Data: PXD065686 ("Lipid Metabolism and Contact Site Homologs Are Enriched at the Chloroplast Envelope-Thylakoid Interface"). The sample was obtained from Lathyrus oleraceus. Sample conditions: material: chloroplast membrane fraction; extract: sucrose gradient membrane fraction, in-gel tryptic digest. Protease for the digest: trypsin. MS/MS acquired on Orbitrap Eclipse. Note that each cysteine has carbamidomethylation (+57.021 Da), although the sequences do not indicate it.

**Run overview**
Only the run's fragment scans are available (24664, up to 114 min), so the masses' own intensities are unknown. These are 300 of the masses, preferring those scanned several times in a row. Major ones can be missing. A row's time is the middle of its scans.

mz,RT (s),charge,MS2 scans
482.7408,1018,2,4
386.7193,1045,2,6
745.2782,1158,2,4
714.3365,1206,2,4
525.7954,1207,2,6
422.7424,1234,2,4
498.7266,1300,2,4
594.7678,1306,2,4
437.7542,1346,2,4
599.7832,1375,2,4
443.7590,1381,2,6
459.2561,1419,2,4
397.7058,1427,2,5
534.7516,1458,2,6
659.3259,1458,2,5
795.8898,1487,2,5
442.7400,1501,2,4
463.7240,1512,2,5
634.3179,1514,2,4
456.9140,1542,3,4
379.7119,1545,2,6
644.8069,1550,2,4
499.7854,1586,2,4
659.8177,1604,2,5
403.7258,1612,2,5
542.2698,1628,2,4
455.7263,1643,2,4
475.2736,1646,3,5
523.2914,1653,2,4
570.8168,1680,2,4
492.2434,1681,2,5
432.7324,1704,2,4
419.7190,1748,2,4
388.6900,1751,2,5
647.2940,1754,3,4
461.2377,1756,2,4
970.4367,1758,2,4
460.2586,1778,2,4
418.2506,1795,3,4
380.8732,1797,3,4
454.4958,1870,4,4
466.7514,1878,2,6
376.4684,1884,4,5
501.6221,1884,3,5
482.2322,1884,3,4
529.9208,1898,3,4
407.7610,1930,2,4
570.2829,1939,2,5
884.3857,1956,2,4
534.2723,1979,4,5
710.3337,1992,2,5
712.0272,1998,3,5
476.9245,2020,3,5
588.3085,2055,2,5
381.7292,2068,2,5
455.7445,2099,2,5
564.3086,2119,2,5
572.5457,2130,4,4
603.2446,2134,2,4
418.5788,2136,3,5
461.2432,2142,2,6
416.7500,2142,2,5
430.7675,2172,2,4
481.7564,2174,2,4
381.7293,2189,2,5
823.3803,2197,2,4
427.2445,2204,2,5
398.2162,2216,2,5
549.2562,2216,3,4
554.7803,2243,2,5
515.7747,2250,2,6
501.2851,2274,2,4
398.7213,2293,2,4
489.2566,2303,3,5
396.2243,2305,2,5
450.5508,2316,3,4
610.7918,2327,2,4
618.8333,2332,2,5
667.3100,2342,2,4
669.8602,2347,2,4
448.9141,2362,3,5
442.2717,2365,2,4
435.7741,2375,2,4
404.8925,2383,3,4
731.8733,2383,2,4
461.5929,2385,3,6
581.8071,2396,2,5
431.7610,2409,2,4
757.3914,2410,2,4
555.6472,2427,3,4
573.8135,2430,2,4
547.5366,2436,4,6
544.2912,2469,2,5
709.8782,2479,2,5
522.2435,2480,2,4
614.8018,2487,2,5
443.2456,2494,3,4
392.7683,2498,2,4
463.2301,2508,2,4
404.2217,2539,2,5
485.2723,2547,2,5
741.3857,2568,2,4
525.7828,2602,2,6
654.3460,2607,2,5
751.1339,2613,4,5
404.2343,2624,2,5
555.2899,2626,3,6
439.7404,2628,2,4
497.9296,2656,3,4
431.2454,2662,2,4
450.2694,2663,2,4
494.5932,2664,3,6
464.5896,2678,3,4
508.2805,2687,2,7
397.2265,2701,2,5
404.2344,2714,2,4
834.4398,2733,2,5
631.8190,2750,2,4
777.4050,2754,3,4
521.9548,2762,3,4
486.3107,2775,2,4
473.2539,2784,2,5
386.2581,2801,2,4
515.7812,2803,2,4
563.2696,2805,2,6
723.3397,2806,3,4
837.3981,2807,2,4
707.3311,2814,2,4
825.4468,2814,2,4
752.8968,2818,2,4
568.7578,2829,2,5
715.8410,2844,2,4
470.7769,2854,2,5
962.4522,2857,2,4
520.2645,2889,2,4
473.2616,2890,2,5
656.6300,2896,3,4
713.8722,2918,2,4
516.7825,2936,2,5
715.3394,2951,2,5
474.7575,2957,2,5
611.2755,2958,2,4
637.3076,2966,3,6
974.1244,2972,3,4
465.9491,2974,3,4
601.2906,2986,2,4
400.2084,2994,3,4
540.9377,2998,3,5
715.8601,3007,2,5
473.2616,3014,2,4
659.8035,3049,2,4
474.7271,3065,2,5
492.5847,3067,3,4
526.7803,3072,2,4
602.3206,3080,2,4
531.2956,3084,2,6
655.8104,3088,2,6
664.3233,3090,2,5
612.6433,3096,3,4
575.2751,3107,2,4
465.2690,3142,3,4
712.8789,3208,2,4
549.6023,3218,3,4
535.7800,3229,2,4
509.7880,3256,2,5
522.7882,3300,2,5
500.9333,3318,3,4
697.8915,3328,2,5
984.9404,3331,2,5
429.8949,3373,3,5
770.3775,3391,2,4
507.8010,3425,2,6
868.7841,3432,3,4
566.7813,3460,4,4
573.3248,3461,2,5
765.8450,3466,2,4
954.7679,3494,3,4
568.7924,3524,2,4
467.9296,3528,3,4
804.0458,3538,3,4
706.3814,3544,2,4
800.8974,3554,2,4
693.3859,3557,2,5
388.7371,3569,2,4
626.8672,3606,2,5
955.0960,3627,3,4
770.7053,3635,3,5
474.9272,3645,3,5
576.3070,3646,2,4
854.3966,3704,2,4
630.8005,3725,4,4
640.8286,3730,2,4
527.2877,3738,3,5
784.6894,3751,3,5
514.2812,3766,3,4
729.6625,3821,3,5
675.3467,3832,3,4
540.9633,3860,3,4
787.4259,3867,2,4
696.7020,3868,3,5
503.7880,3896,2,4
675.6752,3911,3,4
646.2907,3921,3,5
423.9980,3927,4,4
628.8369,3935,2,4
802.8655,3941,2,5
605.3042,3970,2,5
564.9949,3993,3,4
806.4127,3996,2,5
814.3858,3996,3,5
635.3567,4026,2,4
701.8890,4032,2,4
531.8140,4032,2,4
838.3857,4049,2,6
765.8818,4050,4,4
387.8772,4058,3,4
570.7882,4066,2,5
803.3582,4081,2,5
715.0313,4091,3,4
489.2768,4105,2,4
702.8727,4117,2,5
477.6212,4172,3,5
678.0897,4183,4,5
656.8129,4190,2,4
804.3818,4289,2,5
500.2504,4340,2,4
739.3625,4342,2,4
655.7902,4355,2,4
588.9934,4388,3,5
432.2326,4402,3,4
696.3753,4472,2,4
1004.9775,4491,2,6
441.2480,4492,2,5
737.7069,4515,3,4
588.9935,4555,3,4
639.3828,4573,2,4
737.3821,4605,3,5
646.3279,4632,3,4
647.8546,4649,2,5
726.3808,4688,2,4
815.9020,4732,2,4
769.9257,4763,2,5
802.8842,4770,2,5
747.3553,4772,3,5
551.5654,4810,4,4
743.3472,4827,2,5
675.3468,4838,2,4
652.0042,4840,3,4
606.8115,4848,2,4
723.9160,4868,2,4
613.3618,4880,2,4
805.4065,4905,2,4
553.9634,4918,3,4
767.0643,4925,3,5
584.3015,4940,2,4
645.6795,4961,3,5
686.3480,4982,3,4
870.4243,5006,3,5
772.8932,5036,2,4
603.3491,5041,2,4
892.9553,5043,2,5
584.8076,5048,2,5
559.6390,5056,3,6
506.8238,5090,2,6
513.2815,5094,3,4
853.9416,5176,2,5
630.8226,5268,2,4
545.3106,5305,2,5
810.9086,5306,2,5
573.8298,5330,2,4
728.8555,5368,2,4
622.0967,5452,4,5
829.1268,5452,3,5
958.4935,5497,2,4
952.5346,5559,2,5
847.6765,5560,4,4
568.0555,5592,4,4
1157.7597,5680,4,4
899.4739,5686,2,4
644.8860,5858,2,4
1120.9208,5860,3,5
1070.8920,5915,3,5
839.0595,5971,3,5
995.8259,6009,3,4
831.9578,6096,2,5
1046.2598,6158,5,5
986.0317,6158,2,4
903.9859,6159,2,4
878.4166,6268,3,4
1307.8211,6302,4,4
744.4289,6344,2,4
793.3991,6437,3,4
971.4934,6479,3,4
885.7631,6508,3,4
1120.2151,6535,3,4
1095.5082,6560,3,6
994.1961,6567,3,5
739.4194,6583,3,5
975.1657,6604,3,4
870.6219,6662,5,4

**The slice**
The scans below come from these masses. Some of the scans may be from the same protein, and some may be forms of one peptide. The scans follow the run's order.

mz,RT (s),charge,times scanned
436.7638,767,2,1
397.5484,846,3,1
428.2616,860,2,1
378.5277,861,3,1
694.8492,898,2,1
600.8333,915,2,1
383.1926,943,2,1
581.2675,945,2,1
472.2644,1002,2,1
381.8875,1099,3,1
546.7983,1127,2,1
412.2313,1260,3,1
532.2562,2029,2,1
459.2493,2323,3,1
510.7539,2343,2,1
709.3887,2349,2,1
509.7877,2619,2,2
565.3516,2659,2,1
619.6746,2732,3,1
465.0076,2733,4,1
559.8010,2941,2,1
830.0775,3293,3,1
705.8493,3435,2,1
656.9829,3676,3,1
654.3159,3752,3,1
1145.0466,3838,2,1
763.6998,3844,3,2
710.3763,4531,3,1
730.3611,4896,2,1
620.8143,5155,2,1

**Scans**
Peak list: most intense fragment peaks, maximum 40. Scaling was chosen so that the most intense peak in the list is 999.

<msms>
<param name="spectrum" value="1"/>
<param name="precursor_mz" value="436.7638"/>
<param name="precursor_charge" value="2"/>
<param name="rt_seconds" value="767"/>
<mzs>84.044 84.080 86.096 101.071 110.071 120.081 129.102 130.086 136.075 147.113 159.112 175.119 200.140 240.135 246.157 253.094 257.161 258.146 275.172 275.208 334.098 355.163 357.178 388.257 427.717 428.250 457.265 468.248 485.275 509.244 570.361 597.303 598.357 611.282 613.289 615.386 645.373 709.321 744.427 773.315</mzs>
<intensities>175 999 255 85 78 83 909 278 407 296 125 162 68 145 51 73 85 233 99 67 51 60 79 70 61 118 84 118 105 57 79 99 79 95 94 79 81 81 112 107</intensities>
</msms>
Annotated peaks: 84.080 is immonium K-NH3; 129.102 is y1-H2O; 147.113 is y1; 130.086 is y1-NH3; 86.096 is immonium L/I; 258.146 is b2; 84.044 is immonium E-H2O; 240.135 is b2-H2O; 468.248 is b4-NH3; 428.250 is p-NH3^2+; 744.427 is y6; 485.275 is b4; 275.172 is y2; 257.161 is y2-H2O; 101.071 is immonium Q; 615.386 is y5; 598.357 is b5; 357.178 is int ENI; 570.361 is a5; 388.257 is y3; 355.163 is b3-NH3
ID: KENIIQK
P(correct): 99%
Alternatives: none close

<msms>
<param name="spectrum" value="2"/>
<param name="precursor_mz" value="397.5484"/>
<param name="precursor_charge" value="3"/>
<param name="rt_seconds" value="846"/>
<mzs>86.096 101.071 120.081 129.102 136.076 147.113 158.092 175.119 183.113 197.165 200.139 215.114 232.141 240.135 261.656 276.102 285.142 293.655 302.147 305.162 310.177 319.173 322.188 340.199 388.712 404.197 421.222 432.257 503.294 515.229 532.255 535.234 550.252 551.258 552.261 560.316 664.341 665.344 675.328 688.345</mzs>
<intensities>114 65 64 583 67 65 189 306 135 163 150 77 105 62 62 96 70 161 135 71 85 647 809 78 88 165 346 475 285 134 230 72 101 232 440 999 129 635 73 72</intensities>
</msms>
Annotated peaks: 560.316 is y6; 319.173 is y3; 432.257 is y4; 175.119 is y1; 503.294 is y5; 532.255 is b4; 158.092 is y1-NH3; 404.197 is b3; 302.147 is y3-NH3; 515.229 is b4-NH3; 86.096 is immonium L/I; 232.141 is y2; 276.102 is int QM(+15.99); 340.199 is b3-CH4SO; 215.114 is y2-NH3; 688.345 is b6; 101.071 is immonium Q; 120.081 is b2-H2O^2+; 240.135 is b2-NH3
ID: KQM(+15.99)QVGALSGR
P(correct): 99%
Alternatives: none close

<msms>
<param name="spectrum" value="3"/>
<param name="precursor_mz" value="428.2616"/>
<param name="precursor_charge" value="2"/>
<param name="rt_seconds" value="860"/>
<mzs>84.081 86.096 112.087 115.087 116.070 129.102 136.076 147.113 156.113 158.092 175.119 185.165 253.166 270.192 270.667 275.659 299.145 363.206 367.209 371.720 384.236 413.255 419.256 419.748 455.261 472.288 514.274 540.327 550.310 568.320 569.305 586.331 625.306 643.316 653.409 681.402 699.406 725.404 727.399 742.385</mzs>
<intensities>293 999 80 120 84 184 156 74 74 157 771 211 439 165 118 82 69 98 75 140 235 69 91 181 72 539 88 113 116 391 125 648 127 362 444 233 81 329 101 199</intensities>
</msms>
Annotated peaks: 86.096 is immonium L/I; 175.119 is y1; 586.331 is y5; 472.288 is y4; 653.409 is a6; 253.166 is b2-NH3; 568.320 is b5; 725.404 is y6-NH3; 384.236 is b3; 681.402 is b6; 419.748 is p-NH3^2+; 270.192 is b2; 158.092 is y1-NH3; 371.720 is y6^2+; 569.305 is y5-NH3; 550.310 is b5-H2O; 540.327 is a5; 363.206 is y6-NH3^2+; 419.256 is p-H2O^2+; 275.659 is b5-H2O^2+; 112.087 is immonium R-NH3; 367.209 is b3-NH3; 455.261 is y4-NH3
ID: IRNPSIR
P(correct): 95%
Alternatives: none close

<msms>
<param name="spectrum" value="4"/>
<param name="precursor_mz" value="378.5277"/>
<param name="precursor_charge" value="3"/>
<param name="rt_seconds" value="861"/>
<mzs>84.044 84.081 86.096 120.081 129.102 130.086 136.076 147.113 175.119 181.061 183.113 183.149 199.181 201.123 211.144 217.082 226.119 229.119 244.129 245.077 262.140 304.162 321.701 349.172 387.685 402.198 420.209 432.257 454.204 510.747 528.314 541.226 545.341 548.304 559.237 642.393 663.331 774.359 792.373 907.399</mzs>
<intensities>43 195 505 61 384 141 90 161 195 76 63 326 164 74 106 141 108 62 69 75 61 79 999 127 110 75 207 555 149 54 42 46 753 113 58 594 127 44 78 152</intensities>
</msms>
Annotated peaks: 86.096 is immonium L/I; 129.102 is y1-H2O; 420.209 is y4; 84.081 is immonium K-NH3; 199.181 is a2; 147.113 is y1; 907.399 is y8; 454.204 is y8^2+; 130.086 is y1-NH3; 663.331 is y6; 349.172 is y3; 548.304 is y5; 387.685 is y7-H2O^2+; 792.373 is y7; 402.198 is y4-H2O; 244.129 is y2-H2O; 262.140 is y2; 510.747 is y9^2+; 774.359 is y7-H2O; 84.044 is immonium E-H2O
ID: LLDEDKASDK
P(correct): 99%
Alternatives: none close

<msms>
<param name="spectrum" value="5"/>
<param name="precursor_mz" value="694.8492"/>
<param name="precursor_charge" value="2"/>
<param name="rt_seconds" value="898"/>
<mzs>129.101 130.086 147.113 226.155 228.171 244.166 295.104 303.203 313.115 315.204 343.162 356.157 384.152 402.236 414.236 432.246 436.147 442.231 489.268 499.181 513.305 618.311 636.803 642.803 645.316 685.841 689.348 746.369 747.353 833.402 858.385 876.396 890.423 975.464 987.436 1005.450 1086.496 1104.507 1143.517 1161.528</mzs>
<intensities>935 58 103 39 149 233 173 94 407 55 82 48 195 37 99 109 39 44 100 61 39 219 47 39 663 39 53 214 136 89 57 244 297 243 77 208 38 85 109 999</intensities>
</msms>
Annotated peaks: 1161.528 is y11; 129.101 is y1-H2O; 645.316 is y12^2+; 876.396 is y8; 975.464 is y9; 618.311 is y6; 228.171 is b2; 747.353 is y7; 1143.517 is b11; 432.246 is y4; 147.113 is y1; 414.236 is b4; 303.203 is y3; 1104.507 is y10; 130.086 is y1-NH3; 858.385 is y8-H2O; 636.803 is y12-NH3^2+; 513.305 is b5; 685.841 is p-H2O^2+; 1086.496 is b10
ID: VKGEVEEGEEGVK
P(correct): 99%
Alternatives: none close

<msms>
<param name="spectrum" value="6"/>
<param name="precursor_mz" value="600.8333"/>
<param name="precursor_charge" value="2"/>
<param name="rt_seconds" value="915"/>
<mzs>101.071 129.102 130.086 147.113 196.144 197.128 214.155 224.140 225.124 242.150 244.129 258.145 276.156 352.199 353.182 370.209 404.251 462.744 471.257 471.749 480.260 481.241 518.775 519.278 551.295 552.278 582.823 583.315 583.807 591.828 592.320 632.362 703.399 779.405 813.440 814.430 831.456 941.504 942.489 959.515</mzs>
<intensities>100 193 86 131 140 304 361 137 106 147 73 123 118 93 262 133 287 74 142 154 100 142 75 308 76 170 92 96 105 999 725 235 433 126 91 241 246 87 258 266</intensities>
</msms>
Annotated peaks: 591.828 is p-H2O^2+; 592.320 is p-NH3^2+; 703.399 is y6; 214.155 is a2; 519.278 is y4; 404.251 is y3; 959.515 is y8; 353.182 is b3-NH3; 942.489 is y8-NH3; 831.456 is y7; 814.430 is y7-NH3; 632.362 is y5; 129.102 is y1-H2O; 552.278 is b5-NH3; 471.749 is y8-NH3^2+; 242.150 is b2; 471.257 is y8-H2O^2+; 481.241 is b4-NH3; 224.140 is b2-H2O; 370.209 is b3; 147.113 is y1; 779.405 is b7-H2O; 258.145 is y2-H2O; 276.156 is y2; 225.124 is b2-NH3; 480.260 is y8^2+; 101.071 is a1; 352.199 is y6^2+; 813.440 is y7-H2O; 941.504 is y8-H2O; 130.086 is y1-NH3; 551.295 is b5-H2O; 518.775 is b9-H2O^2+; 244.129 is int DK
ID: QLQQAIDKEK
P(correct): 99%
Alternatives: none close

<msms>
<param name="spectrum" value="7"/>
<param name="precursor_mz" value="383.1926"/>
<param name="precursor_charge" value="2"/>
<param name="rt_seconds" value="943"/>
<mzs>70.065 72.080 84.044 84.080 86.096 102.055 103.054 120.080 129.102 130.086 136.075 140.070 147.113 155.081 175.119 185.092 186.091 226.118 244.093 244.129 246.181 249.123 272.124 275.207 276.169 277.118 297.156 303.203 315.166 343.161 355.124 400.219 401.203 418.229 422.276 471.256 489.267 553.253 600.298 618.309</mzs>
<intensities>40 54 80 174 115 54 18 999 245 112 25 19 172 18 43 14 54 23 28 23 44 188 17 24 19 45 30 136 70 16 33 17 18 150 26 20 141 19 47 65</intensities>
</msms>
Annotated peaks: 120.080 is immonium F; 129.102 is y1-H2O; 249.123 is a2; 84.080 is immonium K-NH3; 147.113 is y1; 418.229 is y4; 489.267 is y5; 303.203 is y3; 130.086 is y1-NH3; 84.044 is immonium E-H2O; 618.309 is y6; 102.055 is immonium E; 72.080 is immonium V; 600.298 is y6-H2O; 277.118 is b2; 246.181 is y2; 244.093 is int AN(+0.98)G; 401.203 is y4-NH3; 400.219 is y4-H2O; 272.124 is int N(+0.98)GV; 343.161 is int AN(+0.98)GV
ID: FEAN(+0.98)GVK
P(correct): 99%
Alternatives: none close

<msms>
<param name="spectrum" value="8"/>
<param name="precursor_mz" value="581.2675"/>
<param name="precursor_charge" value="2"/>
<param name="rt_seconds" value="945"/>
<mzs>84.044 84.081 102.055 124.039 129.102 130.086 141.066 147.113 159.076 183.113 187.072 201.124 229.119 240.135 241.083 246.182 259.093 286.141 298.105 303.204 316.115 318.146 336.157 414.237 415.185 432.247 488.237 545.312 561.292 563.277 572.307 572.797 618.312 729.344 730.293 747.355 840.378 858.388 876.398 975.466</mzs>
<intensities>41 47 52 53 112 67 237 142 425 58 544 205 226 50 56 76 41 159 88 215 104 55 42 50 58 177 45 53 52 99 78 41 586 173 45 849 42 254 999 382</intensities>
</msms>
Compared with scan 5, the neutral mass is about 227.16 Da lighter. Shared peaks include that scan's y1, y3, y4, y6, y7, y8 and y9. Moved by the same mass: scan 5's b4 to 187.072 (b2 here), b5 to 286.141 (b3 here).
Annotated peaks: 876.398 is y8; 747.355 is y7; 618.312 is y6; 187.072 is b2; 159.076 is a2; 975.466 is y9; 858.388 is y8-H2O; 229.119 is int EV; 303.204 is y3; 201.124 is int EV-CO; 432.247 is y4; 729.344 is y7-H2O; 286.141 is b3; 147.113 is y1; 129.102 is y1-H2O; 316.115 is int EEG; 298.105 is int EEG-H2O; 246.182 is y2; 130.086 is y1-NH3; 415.185 is b4; 241.083 is int EE-H2O; 102.055 is immonium E; 561.292 is y5; 414.237 is y4-H2O; 84.081 is immonium K-NH3; 488.237 is y9^2+; 730.293 is b7; 259.093 is int EE; 84.044 is immonium E-H2O
ID: GEVEEGEEGVK
P(correct): 99%
Alternatives: none close

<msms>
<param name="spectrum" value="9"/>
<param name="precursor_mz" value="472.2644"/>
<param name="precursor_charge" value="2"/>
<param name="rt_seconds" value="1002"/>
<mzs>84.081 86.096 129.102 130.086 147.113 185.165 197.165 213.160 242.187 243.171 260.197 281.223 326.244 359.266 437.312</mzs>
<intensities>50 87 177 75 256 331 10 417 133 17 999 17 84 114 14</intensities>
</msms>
Annotated peaks: 147.113 is y1; 129.102 is y1-H2O; 86.096 is immonium L/I; 130.086 is y1-NH3; 84.081 is immonium K-NH3
ID: QLQQAIDK
P(correct): 60%
Alternatives: something unlisted (prob. 40%)

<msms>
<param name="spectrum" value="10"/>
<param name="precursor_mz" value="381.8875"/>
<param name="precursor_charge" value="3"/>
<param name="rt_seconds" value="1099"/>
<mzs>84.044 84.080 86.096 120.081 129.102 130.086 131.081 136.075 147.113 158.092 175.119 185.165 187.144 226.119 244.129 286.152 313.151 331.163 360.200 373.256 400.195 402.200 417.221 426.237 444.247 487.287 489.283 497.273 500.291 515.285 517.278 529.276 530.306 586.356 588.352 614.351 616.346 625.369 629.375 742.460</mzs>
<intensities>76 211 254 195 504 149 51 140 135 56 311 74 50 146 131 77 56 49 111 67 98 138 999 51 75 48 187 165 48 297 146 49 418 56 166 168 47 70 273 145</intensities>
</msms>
Annotated peaks: 417.221 is y4; 530.306 is y5; 175.119 is y1; 515.285 is b5; 629.375 is y6; 86.096 is immonium L/I; 84.080 is immonium K-NH3; 614.351 is b6; 497.273 is b5-H2O; 742.460 is y7; 402.200 is b4; 244.129 is int DK; 360.200 is y3; 400.195 is y4-NH3; 286.152 is y2-NH3; 84.044 is immonium Q-NH3; 444.247 is int SDKI; 158.092 is y1-NH3; 313.151 is int SDK-H2O; 586.356 is a6; 131.081 is a2; 331.163 is int SDK; 487.287 is a5
ID: ASDKIVLGGQR
P(correct): 99%
Alternatives: none close

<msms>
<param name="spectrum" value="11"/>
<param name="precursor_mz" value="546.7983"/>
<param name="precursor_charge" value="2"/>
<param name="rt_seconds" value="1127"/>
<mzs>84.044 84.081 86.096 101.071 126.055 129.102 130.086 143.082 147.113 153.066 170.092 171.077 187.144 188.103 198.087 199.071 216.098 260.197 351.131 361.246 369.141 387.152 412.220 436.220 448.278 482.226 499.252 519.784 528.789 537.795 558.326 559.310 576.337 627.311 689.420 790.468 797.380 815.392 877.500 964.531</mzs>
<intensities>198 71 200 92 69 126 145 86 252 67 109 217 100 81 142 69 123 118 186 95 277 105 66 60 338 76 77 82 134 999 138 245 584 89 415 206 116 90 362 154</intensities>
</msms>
Annotated peaks: 537.795 is p-H2O^2+; 576.337 is y5; 689.420 is y6; 877.500 is y8; 448.278 is y4; 147.113 is y1; 559.310 is y5-NH3; 790.468 is y7; 86.096 is immonium L/I; 84.044 is immonium Q-NH3; 964.531 is y9; 130.086 is y1-NH3; 198.087 is b2-H2O; 558.326 is y5-H2O; 129.102 is y1-H2O; 216.098 is b2; 260.197 is y2; 387.152 is b4-NH3; 361.246 is y3; 101.071 is a1; 815.392 is b8-H2O; 627.311 is b6-H2O; 188.103 is a2; 499.252 is b5-H2O; 84.081 is immonium K-NH3; 199.071 is b2-NH3
ID: QSSTIQSTIK
P(correct): 99%
Alternatives: none close

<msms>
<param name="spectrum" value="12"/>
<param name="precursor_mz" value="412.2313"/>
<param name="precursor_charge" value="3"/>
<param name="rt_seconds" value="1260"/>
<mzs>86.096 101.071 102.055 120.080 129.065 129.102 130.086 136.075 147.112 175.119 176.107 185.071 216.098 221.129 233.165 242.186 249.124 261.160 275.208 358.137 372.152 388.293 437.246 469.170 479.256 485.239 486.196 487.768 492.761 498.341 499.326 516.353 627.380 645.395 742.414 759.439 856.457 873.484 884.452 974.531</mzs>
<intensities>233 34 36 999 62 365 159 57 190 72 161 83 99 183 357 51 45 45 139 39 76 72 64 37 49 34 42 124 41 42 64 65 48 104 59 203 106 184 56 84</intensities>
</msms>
Annotated peaks: 120.080 is immonium F; 129.102 is y1-H2O; 233.165 is a2; 86.096 is immonium L/I; 759.439 is y6; 147.112 is y1; 873.484 is y7; 221.129 is int FT-CO; 130.086 is y1-NH3; 275.208 is y2; 487.768 is y8^2+; 856.457 is y7-NH3; 645.395 is y5; 216.098 is int TN; 974.531 is y8; 372.152 is int NEQ; 388.293 is y3; 516.353 is y4; 499.326 is y4-NH3; 437.246 is y7^2+; 742.414 is y6-NH3; 242.186 is int LK; 479.256 is y8-NH3^2+; 627.380 is y5-H2O; 261.160 is b2; 249.124 is int FT; 498.341 is y4-H2O; 486.196 is int NNEQ; 358.137 is int NNE; 102.055 is immonium E; 485.239 is int NEQL; 101.071 is immonium Q
ID: LFTNNEQLKK
P(correct): 99%
Alternatives: none close

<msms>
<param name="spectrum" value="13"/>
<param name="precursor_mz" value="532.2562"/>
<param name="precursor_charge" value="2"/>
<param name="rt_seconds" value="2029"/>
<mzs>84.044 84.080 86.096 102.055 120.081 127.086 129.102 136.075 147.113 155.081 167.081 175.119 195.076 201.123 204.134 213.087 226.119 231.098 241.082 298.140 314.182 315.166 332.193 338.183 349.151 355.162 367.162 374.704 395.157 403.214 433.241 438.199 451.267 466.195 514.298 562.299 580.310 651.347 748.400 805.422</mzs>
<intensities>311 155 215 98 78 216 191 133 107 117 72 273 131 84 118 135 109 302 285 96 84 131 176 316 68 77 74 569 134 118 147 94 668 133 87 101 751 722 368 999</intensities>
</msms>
Annotated peaks: 805.422 is y7; 580.310 is y4; 651.347 is y5; 451.267 is y3; 374.704 is y6^2+; 748.400 is y6; 338.183 is y2; 84.044 is immonium E-H2O; 231.098 is a2; 241.082 is b2-H2O; 175.119 is y1; 127.086 is int GP-CO; 86.096 is immonium L/I; 395.157 is b4-H2O; 136.075 is immonium Y; 466.195 is b5-H2O; 403.214 is y7^2+; 155.081 is int GP; 226.119 is int GPA; 562.299 is y4-H2O; 102.055 is a1; 298.140 is int PAE; 355.162 is int EGPA
ID: EEGPAELYR
P(correct): 99%
Alternatives: none close

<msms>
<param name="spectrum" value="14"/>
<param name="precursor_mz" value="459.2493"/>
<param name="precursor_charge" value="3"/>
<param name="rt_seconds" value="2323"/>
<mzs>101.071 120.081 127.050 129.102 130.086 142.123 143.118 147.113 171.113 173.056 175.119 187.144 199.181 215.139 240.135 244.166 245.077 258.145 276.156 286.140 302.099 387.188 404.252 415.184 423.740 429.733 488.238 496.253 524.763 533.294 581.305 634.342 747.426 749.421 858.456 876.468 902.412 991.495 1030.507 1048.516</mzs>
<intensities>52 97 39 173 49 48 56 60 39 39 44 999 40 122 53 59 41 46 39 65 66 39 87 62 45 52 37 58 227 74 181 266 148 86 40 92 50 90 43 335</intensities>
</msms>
Annotated peaks: 187.144 is a2; 1048.516 is y9; 634.342 is y5; 524.763 is y9^2+; 581.305 is y10^2+; 129.102 is y1-H2O; 747.426 is y6; 215.139 is b2; 876.468 is y7; 991.495 is y8; 404.252 is y3; 533.294 is y4; 302.099 is int GDE; 286.140 is int IGD; 415.184 is int IGDE; 147.113 is y1; 496.253 is y8^2+; 143.118 is int IG-CO; 429.733 is y7-H2O^2+; 130.086 is y1-NH3; 258.145 is y2-H2O; 1030.507 is y9-H2O; 245.077 is int DE; 858.456 is y7-H2O; 171.113 is int IG; 387.188 is int EKE; 276.156 is y2; 173.056 is int GD; 488.238 is int TEKE
ID: TIIGDELTEKEK
P(correct): 99%
Alternatives: none close

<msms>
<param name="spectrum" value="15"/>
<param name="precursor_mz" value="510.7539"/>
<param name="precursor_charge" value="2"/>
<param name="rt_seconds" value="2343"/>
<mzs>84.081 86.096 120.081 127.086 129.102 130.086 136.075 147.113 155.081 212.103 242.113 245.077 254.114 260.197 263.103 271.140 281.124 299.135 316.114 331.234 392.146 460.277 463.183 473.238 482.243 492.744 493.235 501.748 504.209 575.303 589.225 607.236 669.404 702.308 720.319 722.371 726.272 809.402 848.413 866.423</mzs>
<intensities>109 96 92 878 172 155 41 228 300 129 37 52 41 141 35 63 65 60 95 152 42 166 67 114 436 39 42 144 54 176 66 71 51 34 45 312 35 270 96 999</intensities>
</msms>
Annotated peaks: 866.423 is y8; 127.086 is a2; 482.243 is y9^2+; 722.371 is y6; 155.081 is b2; 809.402 is y7; 147.113 is y1; 575.303 is y5; 129.102 is y1-H2O; 460.277 is y4; 130.086 is y1-NH3; 331.234 is y3; 501.748 is p-H2O^2+; 260.197 is y2; 212.103 is b3; 473.238 is y9-H2O^2+; 84.081 is immonium K-NH3; 86.096 is immonium L/I; 848.413 is y8-H2O; 316.114 is int DEA; 120.081 is immonium F; 463.183 is int FDEA; 281.124 is b4-H2O; 271.140 is a4; 299.135 is b4; 504.209 is int PGSFD; 245.077 is int DE; 392.146 is int FDE; 242.113 is int PGS; 263.103 is int FD
ID: GPGSFDEALK
P(correct): 99%
Alternatives: none close

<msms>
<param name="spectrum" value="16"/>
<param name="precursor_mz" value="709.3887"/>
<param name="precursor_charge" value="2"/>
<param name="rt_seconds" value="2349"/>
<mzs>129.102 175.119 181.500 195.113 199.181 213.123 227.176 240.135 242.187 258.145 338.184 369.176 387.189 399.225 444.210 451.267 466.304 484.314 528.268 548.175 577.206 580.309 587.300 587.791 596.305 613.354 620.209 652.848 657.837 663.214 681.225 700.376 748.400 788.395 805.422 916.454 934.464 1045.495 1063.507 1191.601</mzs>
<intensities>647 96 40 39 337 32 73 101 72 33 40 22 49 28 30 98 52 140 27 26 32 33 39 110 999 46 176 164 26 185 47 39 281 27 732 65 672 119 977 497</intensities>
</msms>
Against scan 13, this peptide measures about 354.26 Da heavier. Recurring here: that scan's y1, y2, y3, y4, y6 and y7.
Annotated peaks: 596.305 is y10^2+; 1063.507 is y9; 805.422 is y7; 934.464 is y8; 1191.601 is y10; 199.181 is a2; 748.400 is y6; 652.848 is y11^2+; 484.314 is b4; 1045.495 is y9-H2O; 587.791 is y10-NH3^2+; 240.135 is int KE-H2O; 451.267 is y3; 175.119 is y1; 227.176 is b2; 242.187 is int IK; 916.454 is y8-H2O; 466.304 is b4-H2O; 387.189 is int KEE; 613.354 is b5; 338.184 is y2; 587.300 is y10-H2O^2+; 580.309 is y4; 258.145 is int KE; 444.210 is int KEEG; 788.395 is y7-NH3; 369.176 is int KEE-H2O
ID: IIKEEGPAELYR
P(correct): 99%
Alternatives: none close

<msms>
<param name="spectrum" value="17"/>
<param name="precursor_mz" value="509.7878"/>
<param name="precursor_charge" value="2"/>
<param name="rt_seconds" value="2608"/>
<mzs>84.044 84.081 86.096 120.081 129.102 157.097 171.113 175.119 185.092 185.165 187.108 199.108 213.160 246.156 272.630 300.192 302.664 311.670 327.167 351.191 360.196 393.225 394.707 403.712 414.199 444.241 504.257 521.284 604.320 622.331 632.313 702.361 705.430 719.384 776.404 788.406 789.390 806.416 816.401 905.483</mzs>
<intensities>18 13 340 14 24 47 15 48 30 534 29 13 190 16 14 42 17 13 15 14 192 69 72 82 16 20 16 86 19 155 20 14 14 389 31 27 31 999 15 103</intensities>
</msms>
Annotated peaks: 806.416 is y7; 185.165 is a2; 719.384 is y6; 86.096 is immonium L/I; 360.196 is y6^2+; 213.160 is b2; 622.331 is y5; 905.483 is y8; 521.284 is y4; 403.712 is y7^2+; 394.707 is y7-H2O^2+; 393.225 is y3; 175.119 is y1; 157.097 is int SP-CO; 300.192 is b3; 789.390 is y7-NH3; 185.092 is int SP; 187.108 is int VS; 788.406 is y7-H2O; 444.241 is y8-H2O^2+; 604.320 is y5-H2O; 84.044 is immonium Q-NH3; 302.664 is y5-H2O^2+; 246.156 is y2; 414.199 is int SPTQ; 504.257 is y4-NH3; 327.167 is int PTQ; 171.113 is int PT-CO; 702.361 is y6-NH3; 120.081 is immonium F; 351.191 is y6-H2O^2+; 199.108 is int PT; 311.670 is y5^2+
ID: IVSPTQFAR
P(correct): 99%
Alternatives: none close

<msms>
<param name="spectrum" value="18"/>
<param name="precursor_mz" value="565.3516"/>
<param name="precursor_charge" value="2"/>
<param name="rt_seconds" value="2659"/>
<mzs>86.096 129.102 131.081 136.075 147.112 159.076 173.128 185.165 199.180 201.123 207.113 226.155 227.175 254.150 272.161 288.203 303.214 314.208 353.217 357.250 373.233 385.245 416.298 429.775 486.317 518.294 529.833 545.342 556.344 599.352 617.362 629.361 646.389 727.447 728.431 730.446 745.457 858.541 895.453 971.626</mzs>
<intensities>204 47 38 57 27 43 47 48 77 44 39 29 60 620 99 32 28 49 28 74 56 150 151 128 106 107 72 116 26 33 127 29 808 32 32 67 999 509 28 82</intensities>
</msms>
Annotated peaks: 745.457 is y6; 646.389 is y5; 254.150 is b3-H2O; 858.541 is y7; 86.096 is immonium L/I; 416.298 is y3; 385.245 is b4; 429.775 is y7^2+; 545.342 is y4; 486.317 is y8^2+; 272.161 is b3; 971.626 is y8; 199.180 is int LL-CO; 357.250 is a4; 529.833 is y9^2+; 227.175 is int LL; 373.233 is y6^2+; 314.208 is int SLL; 173.128 is int SL-CO; 129.102 is y1-H2O; 201.123 is int SL; 159.076 is b2; 131.081 is a2; 727.447 is y6-H2O; 728.431 is y6-NH3; 629.361 is y5-NH3; 303.214 is y2; 147.112 is y1; 556.344 is p-H2O^2+
ID: ASLLVTELRK
P(correct): 99%
Alternatives: none close

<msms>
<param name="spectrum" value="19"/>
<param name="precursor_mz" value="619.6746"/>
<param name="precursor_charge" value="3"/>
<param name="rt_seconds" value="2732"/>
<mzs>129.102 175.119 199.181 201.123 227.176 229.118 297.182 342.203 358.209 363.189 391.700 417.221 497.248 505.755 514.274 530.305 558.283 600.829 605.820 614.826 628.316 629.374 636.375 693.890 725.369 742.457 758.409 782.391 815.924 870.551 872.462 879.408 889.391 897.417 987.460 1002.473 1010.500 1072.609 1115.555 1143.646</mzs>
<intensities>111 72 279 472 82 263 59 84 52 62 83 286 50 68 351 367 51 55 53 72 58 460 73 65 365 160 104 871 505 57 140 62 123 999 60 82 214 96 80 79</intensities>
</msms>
Against scan 10, the neutral mass is about 713.36 Da heavier. Shared peaks include scan 10's y1, y4, y5, y6 and y7. Moved by the same mass: scan 10's b4 to 1115.555 (b10 here).
Annotated peaks: 815.924 is y15^2+; 201.123 is int LD-CO; 629.374 is y6; 530.305 is y5; 417.221 is y4; 199.181 is a2; 229.118 is int LD; 742.457 is y7; 872.462 is y16^2+; 758.409 is y14^2+; 1072.609 is y10; 342.203 is b3; 227.176 is b2; 1115.555 is b10; 1143.646 is y11; 636.375 is y12^2+; 614.826 is b11^2+; 175.119 is y1; 693.890 is y13^2+; 987.460 is b9; 870.551 is y8; 605.820 is b11-H2O^2+; 558.283 is b10^2+
ID: LLDEDKASDKIVLGGQR
P(correct): 99%
Alternatives: none close

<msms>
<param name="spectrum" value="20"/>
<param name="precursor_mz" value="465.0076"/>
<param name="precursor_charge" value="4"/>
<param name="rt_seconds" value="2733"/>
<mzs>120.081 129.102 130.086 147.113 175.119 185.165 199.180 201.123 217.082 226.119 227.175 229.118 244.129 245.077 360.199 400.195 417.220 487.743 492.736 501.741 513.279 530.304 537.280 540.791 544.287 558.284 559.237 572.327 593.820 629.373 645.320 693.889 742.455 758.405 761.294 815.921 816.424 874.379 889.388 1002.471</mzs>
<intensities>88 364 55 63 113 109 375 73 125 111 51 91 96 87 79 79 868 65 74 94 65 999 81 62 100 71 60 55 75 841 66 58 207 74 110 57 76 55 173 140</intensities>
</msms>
Same neutral mass as scan 19, at another charge and at about the same time. Shared peaks include that scan's y1, y4, y5, y6, y7, y13^2+, y14^2+ and y15^2+.
Annotated peaks: 530.304 is y5; 417.220 is y4; 629.373 is y6; 199.180 is a2; 742.455 is y7; 217.082 is int DE-CO; 175.119 is y1; 544.287 is y15^3+; 244.129 is int DK; 229.118 is int LD; 245.077 is int DE; 400.195 is y4-NH3; 360.199 is y3; 816.424 is y15^2+ 13C; 758.405 is y14^2+; 201.123 is int LD-CO; 558.284 is b10^2+; 513.279 is y5-NH3; 693.889 is y13^2+; 815.921 is y15^2+; 572.327 is y11^2+; 227.175 is b2
ID: LLDEDKASDKIVLGGQR
P(correct): 99%
Alternatives: none close

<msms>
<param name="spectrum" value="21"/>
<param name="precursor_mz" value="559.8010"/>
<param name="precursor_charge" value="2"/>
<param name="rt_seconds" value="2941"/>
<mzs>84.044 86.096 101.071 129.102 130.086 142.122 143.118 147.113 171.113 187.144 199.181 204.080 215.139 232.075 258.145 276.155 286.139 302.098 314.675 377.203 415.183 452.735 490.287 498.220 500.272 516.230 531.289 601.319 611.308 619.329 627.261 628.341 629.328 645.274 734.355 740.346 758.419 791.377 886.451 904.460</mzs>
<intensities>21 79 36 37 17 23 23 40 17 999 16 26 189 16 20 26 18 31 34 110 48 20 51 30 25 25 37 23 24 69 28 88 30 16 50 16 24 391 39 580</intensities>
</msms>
Compared with scan 14, this peptide measures about 257.14 Da lighter. The peaks in common include scan 14's b2, y1 and y2. Moved by the same mass: that scan's y5 to 377.203 (y3 here), y6 to 490.287 (y4 here), y7 to 619.329 (y5 here), y8 to 734.355 (y6 here), y9 to 791.377 (y7 here).
Annotated peaks: 187.144 is a2; 904.460 is y8; 791.377 is y7; 215.139 is b2; 377.203 is y3; 86.096 is immonium L/I; 619.329 is y5; 490.287 is y4; 734.355 is y6; 415.183 is int IGDE; 147.113 is y1; 886.451 is y8-H2O; 129.102 is y1-H2O; 302.098 is int GDE; 276.155 is y2; 500.272 is b5; 611.308 is b6-H2O; 143.118 is int IG-CO; 601.319 is y5-H2O; 84.044 is immonium E-H2O; 258.145 is y2-H2O; 452.735 is y8^2+; 286.139 is int IGD; 171.113 is int IG; 130.086 is y1-NH3
ID: TIIGDELTEK
P(correct): 99%
Alternatives: none close

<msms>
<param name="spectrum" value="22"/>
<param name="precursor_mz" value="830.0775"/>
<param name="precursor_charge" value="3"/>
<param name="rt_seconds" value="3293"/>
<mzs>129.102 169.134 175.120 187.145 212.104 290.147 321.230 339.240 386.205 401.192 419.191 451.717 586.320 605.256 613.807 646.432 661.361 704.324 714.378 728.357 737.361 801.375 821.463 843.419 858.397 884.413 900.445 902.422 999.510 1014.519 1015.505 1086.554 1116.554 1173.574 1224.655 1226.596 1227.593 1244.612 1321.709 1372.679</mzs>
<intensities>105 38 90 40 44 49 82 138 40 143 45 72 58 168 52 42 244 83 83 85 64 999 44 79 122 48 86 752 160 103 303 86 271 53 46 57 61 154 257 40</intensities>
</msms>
Annotated peaks: 801.375 is y7; 902.422 is y8; 1015.505 is y9; 1116.554 is y10; 605.256 is y5; 999.510 is b10; 1244.612 is b13; 401.192 is y7^2+; 175.120 is y1; 900.445 is b9; 1086.554 is b11; 728.357 is b15-H2O^2+; 714.378 is b7; 704.324 is y6; 843.419 is b8; 451.717 is y8^2+; 737.361 is b15^2+; 1227.593 is b13-NH3; 586.320 is b6; 1226.596 is b13-H2O; 1173.574 is b12; 613.807 is b13-H2O^2+; 290.147 is y2; 884.413 is y8-H2O; 419.191 is y3; 386.205 is b4; 1372.679 is b14
ID: AKADSLQEGVSSAQTITPVGEEDR
P(correct): 99%
Alternatives: none close

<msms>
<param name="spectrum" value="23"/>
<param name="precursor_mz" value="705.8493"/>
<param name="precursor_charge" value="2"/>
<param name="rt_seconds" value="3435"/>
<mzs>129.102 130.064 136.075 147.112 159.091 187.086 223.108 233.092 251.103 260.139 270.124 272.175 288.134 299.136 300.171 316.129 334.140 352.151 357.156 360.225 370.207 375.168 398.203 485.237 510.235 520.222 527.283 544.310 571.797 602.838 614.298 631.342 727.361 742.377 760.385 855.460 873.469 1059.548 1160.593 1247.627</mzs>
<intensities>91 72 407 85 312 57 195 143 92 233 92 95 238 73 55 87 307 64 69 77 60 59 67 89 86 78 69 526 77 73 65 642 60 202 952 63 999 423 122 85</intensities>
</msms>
Annotated peaks: 873.469 is y8; 760.385 is y7; 631.342 is y6; 544.310 is y5; 1059.548 is y9; 136.075 is immonium Y; 159.091 is immonium W; 334.140 is b3-H2O; 288.134 is int TW; 260.139 is int TW-CO; 742.377 is y7-H2O; 223.108 is a2; 233.092 is b2-H2O; 1160.593 is y10; 272.175 is int WL-CO; 270.124 is int TW-H2O; 251.103 is b2; 129.102 is y1-H2O; 147.112 is y1; 1247.627 is y11; 520.222 is b4-H2O; 360.225 is y3; 571.797 is y10-H2O^2+; 299.136 is int PSN; 527.283 is y5-NH3; 357.156 is int STW-H2O; 398.203 is int PSNV; 352.151 is b3; 855.460 is y8-H2O; 375.168 is int STW; 300.171 is int WL
ID: YSTWLESPSNVK
P(correct): 99%
Alternatives: none close

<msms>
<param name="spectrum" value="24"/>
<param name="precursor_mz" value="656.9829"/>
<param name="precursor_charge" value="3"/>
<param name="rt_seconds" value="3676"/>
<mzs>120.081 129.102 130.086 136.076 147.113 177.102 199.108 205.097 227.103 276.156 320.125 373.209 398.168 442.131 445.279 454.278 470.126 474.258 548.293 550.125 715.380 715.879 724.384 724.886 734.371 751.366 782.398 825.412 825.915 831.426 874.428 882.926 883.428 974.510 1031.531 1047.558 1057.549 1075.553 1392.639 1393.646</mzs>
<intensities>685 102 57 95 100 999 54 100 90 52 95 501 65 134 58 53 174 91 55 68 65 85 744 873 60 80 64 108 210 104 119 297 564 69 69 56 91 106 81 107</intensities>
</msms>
Annotated peaks: 177.102 is a2; 724.886 is y12^2+ 13C; 724.384 is y12^2+; 120.081 is immonium F; 883.428 is y15^2+ 13C; 373.209 is y3; 882.926 is y15^2+; 825.915 is y14^2+ 13C; 825.412 is y14^2+; 831.426 is y7; 129.102 is y1-H2O; 205.097 is b2; 147.113 is y1; 136.076 is immonium Y; 320.125 is b3; 474.258 is y4; 227.103 is int PE; 715.879 is y12-H2O^2+ 13C; 715.380 is y12-H2O^2+; 734.371 is y6; 130.086 is y1-NH3; 199.108 is int TP; 454.278 is int PSIR; 276.156 is y2
ID: GFDSDPSIRYPPYTPEK
P(correct): 99%
Alternatives: none close

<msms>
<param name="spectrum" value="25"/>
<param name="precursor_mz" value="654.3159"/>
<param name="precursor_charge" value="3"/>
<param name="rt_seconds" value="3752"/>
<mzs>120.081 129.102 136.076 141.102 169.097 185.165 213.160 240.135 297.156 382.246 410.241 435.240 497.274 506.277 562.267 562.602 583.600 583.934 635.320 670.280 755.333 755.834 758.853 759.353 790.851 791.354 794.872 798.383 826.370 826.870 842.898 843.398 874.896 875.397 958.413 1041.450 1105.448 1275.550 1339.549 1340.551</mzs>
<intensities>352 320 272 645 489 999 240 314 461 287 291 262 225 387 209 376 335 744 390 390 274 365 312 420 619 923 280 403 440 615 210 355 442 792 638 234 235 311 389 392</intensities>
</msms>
Annotated peaks: 185.165 is a2; 791.354 is y13^2+ 13C; 875.397 is y15^2+ 13C; 141.102 is int PA-CO; 958.413 is y7; 790.851 is y13^2+; 826.870 is y14^2+ 13C; 169.097 is int PA; 297.156 is int PAAG; 874.896 is y15^2+; 826.370 is y14^2+; 759.353 is y13-CH4SO^2+ 13C; 798.383 is y6; 1340.551 is y10 13C; 635.320 is y5; 670.280 is y10^2+; 1339.549 is y10; 506.277 is y4; 755.834 is y12^2+ 13C; 843.398 is y15-CH4SO^2+ 13C; 120.081 is immonium F; 583.600 is y15^3+; 129.102 is y1-H2O; 240.135 is int PAA; 758.853 is y13-CH4SO^2+; 1275.550 is y10-CH4SO; 410.241 is int PAAGI; 755.333 is y12^2+; 136.076 is immonium Y; 435.240 is y3; 213.160 is b2; 1105.448 is y8; 1041.450 is y8-CH4SO; 497.274 is int PAAGIS; 842.898 is y15-CH4SO^2+
ID: LVPAAGISFM(+15.99)CYEACKK
P(correct): 99%
Alternatives: none close

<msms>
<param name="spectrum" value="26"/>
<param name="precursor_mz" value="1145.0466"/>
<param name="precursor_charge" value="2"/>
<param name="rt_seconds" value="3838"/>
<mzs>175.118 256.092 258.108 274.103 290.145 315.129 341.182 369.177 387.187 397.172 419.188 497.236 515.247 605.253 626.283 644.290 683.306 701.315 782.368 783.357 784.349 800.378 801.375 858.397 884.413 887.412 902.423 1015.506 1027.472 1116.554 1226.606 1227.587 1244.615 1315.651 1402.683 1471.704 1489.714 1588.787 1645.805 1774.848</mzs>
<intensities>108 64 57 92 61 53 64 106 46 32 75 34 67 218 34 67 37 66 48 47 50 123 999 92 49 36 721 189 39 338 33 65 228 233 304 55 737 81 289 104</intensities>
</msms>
Compared with scan 22, the neutral mass is about 199.13 Da lighter. Shared peaks include scan 22's y1, y2, y3, y5, y7, y8, y9 and y10. Moved by the same mass: scan 22's b6 to 387.187 (b4 here), b7 to 515.247 (b5 here), b8 to 644.290 (b6 here), b9 to 701.315 (b7 here), b10 to 800.378 (b8 here).
Annotated peaks: 801.375 is y7; 1489.714 is y14; 902.423 is y8; 1116.554 is y10; 1402.683 is y13; 1645.805 is y16; 1315.651 is y12; 1244.615 is y11; 605.253 is y5; 1015.506 is y9; 800.378 is b8; 175.118 is y1; 369.177 is b4-H2O; 1774.848 is y17; 274.103 is b3; 1588.787 is y15; 419.188 is y3; 515.247 is b5; 644.290 is b6; 701.315 is b7; 1227.587 is y11-NH3; 256.092 is b3-H2O; 290.145 is y2; 258.108 is int QE; 1471.704 is b15-NH3; 315.129 is int QEG; 784.349 is y7-NH3; 884.413 is y8-H2O; 782.368 is b8-H2O; 783.357 is b8-NH3; 387.187 is b4; 1027.472 is b11-H2O; 683.306 is b7-H2O; 887.412 is b9; 497.236 is b5-H2O; 626.283 is b6-H2O; 1226.606 is y11-H2O
ID: ADSLQEGVSSAQTITPVGEEDR
P(correct): 99%
Alternatives: none close

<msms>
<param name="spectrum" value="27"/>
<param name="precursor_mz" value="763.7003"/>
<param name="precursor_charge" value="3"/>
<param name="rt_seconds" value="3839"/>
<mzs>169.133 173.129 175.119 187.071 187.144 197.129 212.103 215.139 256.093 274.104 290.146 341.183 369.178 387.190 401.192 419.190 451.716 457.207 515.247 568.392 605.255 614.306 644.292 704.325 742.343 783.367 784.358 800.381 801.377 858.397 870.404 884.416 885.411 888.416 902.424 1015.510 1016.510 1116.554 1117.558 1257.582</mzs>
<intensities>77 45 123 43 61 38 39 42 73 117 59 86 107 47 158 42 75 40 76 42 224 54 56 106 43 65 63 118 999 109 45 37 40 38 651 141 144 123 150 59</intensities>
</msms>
Same neutral mass as scan 26, at another charge and at about the same time. Shared peaks include that scan's y1, y2, y3, y5, y7, y8, y9 and y10.
Annotated peaks: 801.377 is y7; 902.424 is y8; 605.255 is y5; 401.192 is y7^2+; 1117.558 is y10 13C; 1016.510 is y9 13C; 1015.510 is y9; 1116.554 is y10; 175.119 is y1; 800.381 is b8; 274.104 is b3; 369.178 is b4-H2O; 704.325 is y6; 169.133 is int PV-CO; 515.247 is b5; 451.716 is y8^2+; 256.093 is b3-H2O; 187.144 is int TI-CO; 290.146 is y2; 644.292 is b6; 387.190 is b4; 187.071 is b2; 419.190 is y3; 215.139 is int TI; 885.411 is y8-H2O 13C; 197.129 is int PV; 884.416 is y8-H2O
ID: ADSLQEGVSSAQTITPVGEEDR
P(correct): 99%
Alternatives: none close

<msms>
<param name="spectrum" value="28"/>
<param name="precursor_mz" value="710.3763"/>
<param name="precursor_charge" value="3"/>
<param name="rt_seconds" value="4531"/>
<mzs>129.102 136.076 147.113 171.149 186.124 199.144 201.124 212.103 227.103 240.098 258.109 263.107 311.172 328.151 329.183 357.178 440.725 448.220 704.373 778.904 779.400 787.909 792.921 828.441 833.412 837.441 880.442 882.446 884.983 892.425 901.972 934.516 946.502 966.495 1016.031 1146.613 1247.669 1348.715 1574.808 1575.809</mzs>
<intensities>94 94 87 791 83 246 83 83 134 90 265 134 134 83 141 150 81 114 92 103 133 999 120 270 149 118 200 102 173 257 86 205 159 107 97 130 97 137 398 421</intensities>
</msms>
Annotated peaks: 787.909 is y13^2+; 171.149 is a2; 1575.809 is y13 13C; 1574.808 is y13; 828.441 is y14-H2O^2+; 258.109 is int EQ; 199.144 is b2; 946.502 is y7; 357.178 is int VEGA; 833.412 is y6; 1348.715 is y11; 227.103 is int PE; 779.400 is y13-NH3^2+; 1146.613 is y9; 837.441 is y14^2+; 448.220 is y3; 778.904 is y13-H2O^2+; 1247.669 is y10; 129.102 is y1-H2O; 704.373 is y5; 240.098 is int EQ-H2O; 147.113 is y1; 328.151 is int PET; 201.124 is int SL
ID: VVEGAVPETTSLLEQKWDK
P(correct): 99%
Alternatives: none close

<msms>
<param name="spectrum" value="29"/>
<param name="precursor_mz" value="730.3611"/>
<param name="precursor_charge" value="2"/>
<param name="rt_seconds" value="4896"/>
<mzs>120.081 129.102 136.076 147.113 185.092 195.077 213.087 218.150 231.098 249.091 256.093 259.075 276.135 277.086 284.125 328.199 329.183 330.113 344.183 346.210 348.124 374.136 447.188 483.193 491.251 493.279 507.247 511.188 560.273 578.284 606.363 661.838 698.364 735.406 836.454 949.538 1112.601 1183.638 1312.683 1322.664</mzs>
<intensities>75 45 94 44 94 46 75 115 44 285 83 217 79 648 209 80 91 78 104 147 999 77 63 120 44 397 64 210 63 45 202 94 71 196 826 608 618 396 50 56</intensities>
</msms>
Annotated peaks: 348.124 is b3; 836.454 is y7; 277.086 is b2; 1112.601 is y9; 949.538 is y8; 493.279 is y4; 1183.638 is y10; 249.091 is a2; 259.075 is b2-H2O; 511.188 is b4; 284.125 is b3-CH4SO; 606.363 is y5; 735.406 is y6; 346.210 is y3; 483.193 is a4; 218.150 is y2; 344.183 is int ITE; 136.076 is immonium Y; 329.183 is y3-NH3; 328.199 is y3-H2O; 276.135 is int FQ; 330.113 is b3-H2O; 213.087 is b2-CH4SO; 120.081 is immonium F; 698.364 is p-CH4SO^2+; 507.247 is int YITE; 447.188 is b4-CH4SO; 560.273 is b5-CH4SO; 1312.683 is y11; 129.102 is y1-H2O; 147.113 is y1; 491.251 is int TEIF; 231.098 is int TE
ID: M(+15.99)EAYITEIFQAK
P(correct): 99%
Alternatives: none close

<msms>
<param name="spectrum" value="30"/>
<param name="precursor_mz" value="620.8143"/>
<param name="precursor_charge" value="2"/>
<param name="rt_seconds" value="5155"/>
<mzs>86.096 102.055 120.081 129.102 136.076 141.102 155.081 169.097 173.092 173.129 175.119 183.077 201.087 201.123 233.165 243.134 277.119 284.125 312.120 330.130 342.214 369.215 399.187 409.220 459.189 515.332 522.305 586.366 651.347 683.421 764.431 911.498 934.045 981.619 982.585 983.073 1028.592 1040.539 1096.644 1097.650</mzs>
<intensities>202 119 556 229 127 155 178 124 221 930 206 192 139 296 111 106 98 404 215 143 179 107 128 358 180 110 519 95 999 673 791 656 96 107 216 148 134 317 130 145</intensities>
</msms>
Annotated peaks: 651.347 is y5; 173.129 is int IS-CO; 764.431 is y6; 911.498 is y7; 120.081 is immonium F; 522.305 is y4; 409.220 is y3; 1040.539 is y8; 201.123 is int IS; 173.092 is a2; 312.120 is b3-H2O; 175.119 is y1; 86.096 is immonium L/I; 183.077 is b2-H2O; 459.189 is b4-H2O; 330.130 is b3; 201.087 is b2; 102.055 is a1; 243.134 is int LE; 277.119 is int EF
ID: EAEFLEISFR
P(correct): 99%
Alternatives: none close

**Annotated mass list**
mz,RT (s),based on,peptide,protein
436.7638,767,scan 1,KENIIQK,LETM1-like protein (A0A9D4W7Y5)
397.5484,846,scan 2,KQM(+15.99)QVGALSGR,Adenine nucleotide transporter bt1 (A0A9D4WKY1)
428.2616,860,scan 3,IRNPSIR,Adenine nucleotide transporter bt1 (A0A9D4WKY1)
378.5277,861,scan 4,LLDEDKASDK,Aldehyde dehydrogenase (A0A9D4ZSW1)
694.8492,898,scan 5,VKGEVEEGEEGVK,Adenine nucleotide transporter bt1 (A0A9D4WKY1)
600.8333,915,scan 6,QLQQAIDKEK,LETM1-like protein (A0A9D4W7Y5)
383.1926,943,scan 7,FEAN(+0.98)GVK,Adenine nucleotide transporter bt1 (A0A9D4WKY1)
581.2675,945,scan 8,GEVEEGEEGVK,Adenine nucleotide transporter bt1 (A0A9D4WKY1)
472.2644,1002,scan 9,QLQQAIDK (uncertain),"LETM1-like protein (A0A9D4W7Y5), if the peptide is right"
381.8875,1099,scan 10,ASDKIVLGGQR,Aldehyde dehydrogenase (A0A9D4ZSW1)
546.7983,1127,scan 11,QSSTIQSTIK,LETM1-like protein (A0A9D4W7Y5)
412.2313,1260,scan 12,LFTNNEQLKK,Aldehyde dehydrogenase (A0A9D4ZSW1)
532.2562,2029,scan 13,EEGPAELYR,Adenine nucleotide transporter bt1 (A0A9D4WKY1)
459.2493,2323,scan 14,TIIGDELTEKEK,LETM1-like protein (A0A9D4W7Y5)
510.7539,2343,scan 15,GPGSFDEALK,LETM1-like protein (A0A9D4W7Y5)
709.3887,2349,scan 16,IIKEEGPAELYR,Adenine nucleotide transporter bt1 (A0A9D4WKY1)
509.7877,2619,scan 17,IVSPTQFAR,Aldehyde dehydrogenase (A0A9D4ZSW1)
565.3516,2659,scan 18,ASLLVTELRK,Aldehyde dehydrogenase (A0A9D4ZSW1)
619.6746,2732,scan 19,LLDEDKASDKIVLGGQR,Aldehyde dehydrogenase (A0A9D4ZSW1)
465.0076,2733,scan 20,LLDEDKASDKIVLGGQR,Aldehyde dehydrogenase (A0A9D4ZSW1)
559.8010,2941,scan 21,TIIGDELTEK,LETM1-like protein (A0A9D4W7Y5)
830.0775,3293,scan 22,AKADSLQEGVSSAQTITPVGEEDR,LETM1-like protein (A0A9D4W7Y5)
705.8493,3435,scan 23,YSTWLESPSNVK,LETM1-like protein (A0A9D4W7Y5)
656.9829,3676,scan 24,GFDSDPSIRYPPYTPEK,Aldehyde dehydrogenase (A0A9D4ZSW1)
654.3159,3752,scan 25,LVPAAGISFM(+15.99)CYEACKK,Adenine nucleotide transporter bt1 (A0A9D4WKY1)
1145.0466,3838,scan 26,ADSLQEGVSSAQTITPVGEEDR,LETM1-like protein (A0A9D4W7Y5)
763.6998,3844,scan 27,ADSLQEGVSSAQTITPVGEEDR,LETM1-like protein (A0A9D4W7Y5)
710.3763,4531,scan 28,VVEGAVPETTSLLEQKWDK,Aldehyde dehydrogenase (A0A9D4ZSW1)
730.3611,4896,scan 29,M(+15.99)EAYITEIFQAK,Aldehyde dehydrogenase (A0A9D4ZSW1)
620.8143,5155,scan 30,EAEFLEISFR,LETM1-like protein (A0A9D4W7Y5)

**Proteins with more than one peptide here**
- Scans 1, 6, 11, 14, 15, 21, 22, 23, 26, 27 and 30: 10 peptides of LETM1-like protein (KIW84_062264, A0A9D4W7Y5). These scans cover residues 368-377, 507-518, 556-575, 619-652, 775-781 and 814-825 of its 905 residues. Scan 9 may belong here too.
- Scans 2, 3, 5, 7, 8, 13, 16 and 25: 8 peptides of Adenine nucleotide transporter bt1 (KIW84_051024, A0A9D4WKY1). These scans cover residues 76-95, 109-115, 252-263, 327-337 and 370-386 of its 395 residues.
- Scans 4, 10, 12, 17, 18, 19, 20, 24, 28 and 29: 9 peptides of Aldehyde dehydrogenase (KIW84_071226, A0A9D4ZSW1). These scans cover residues 73-82, 126-137, 234-252, 355-363, 367-383, 440-449 and 506-522 of its 546 residues.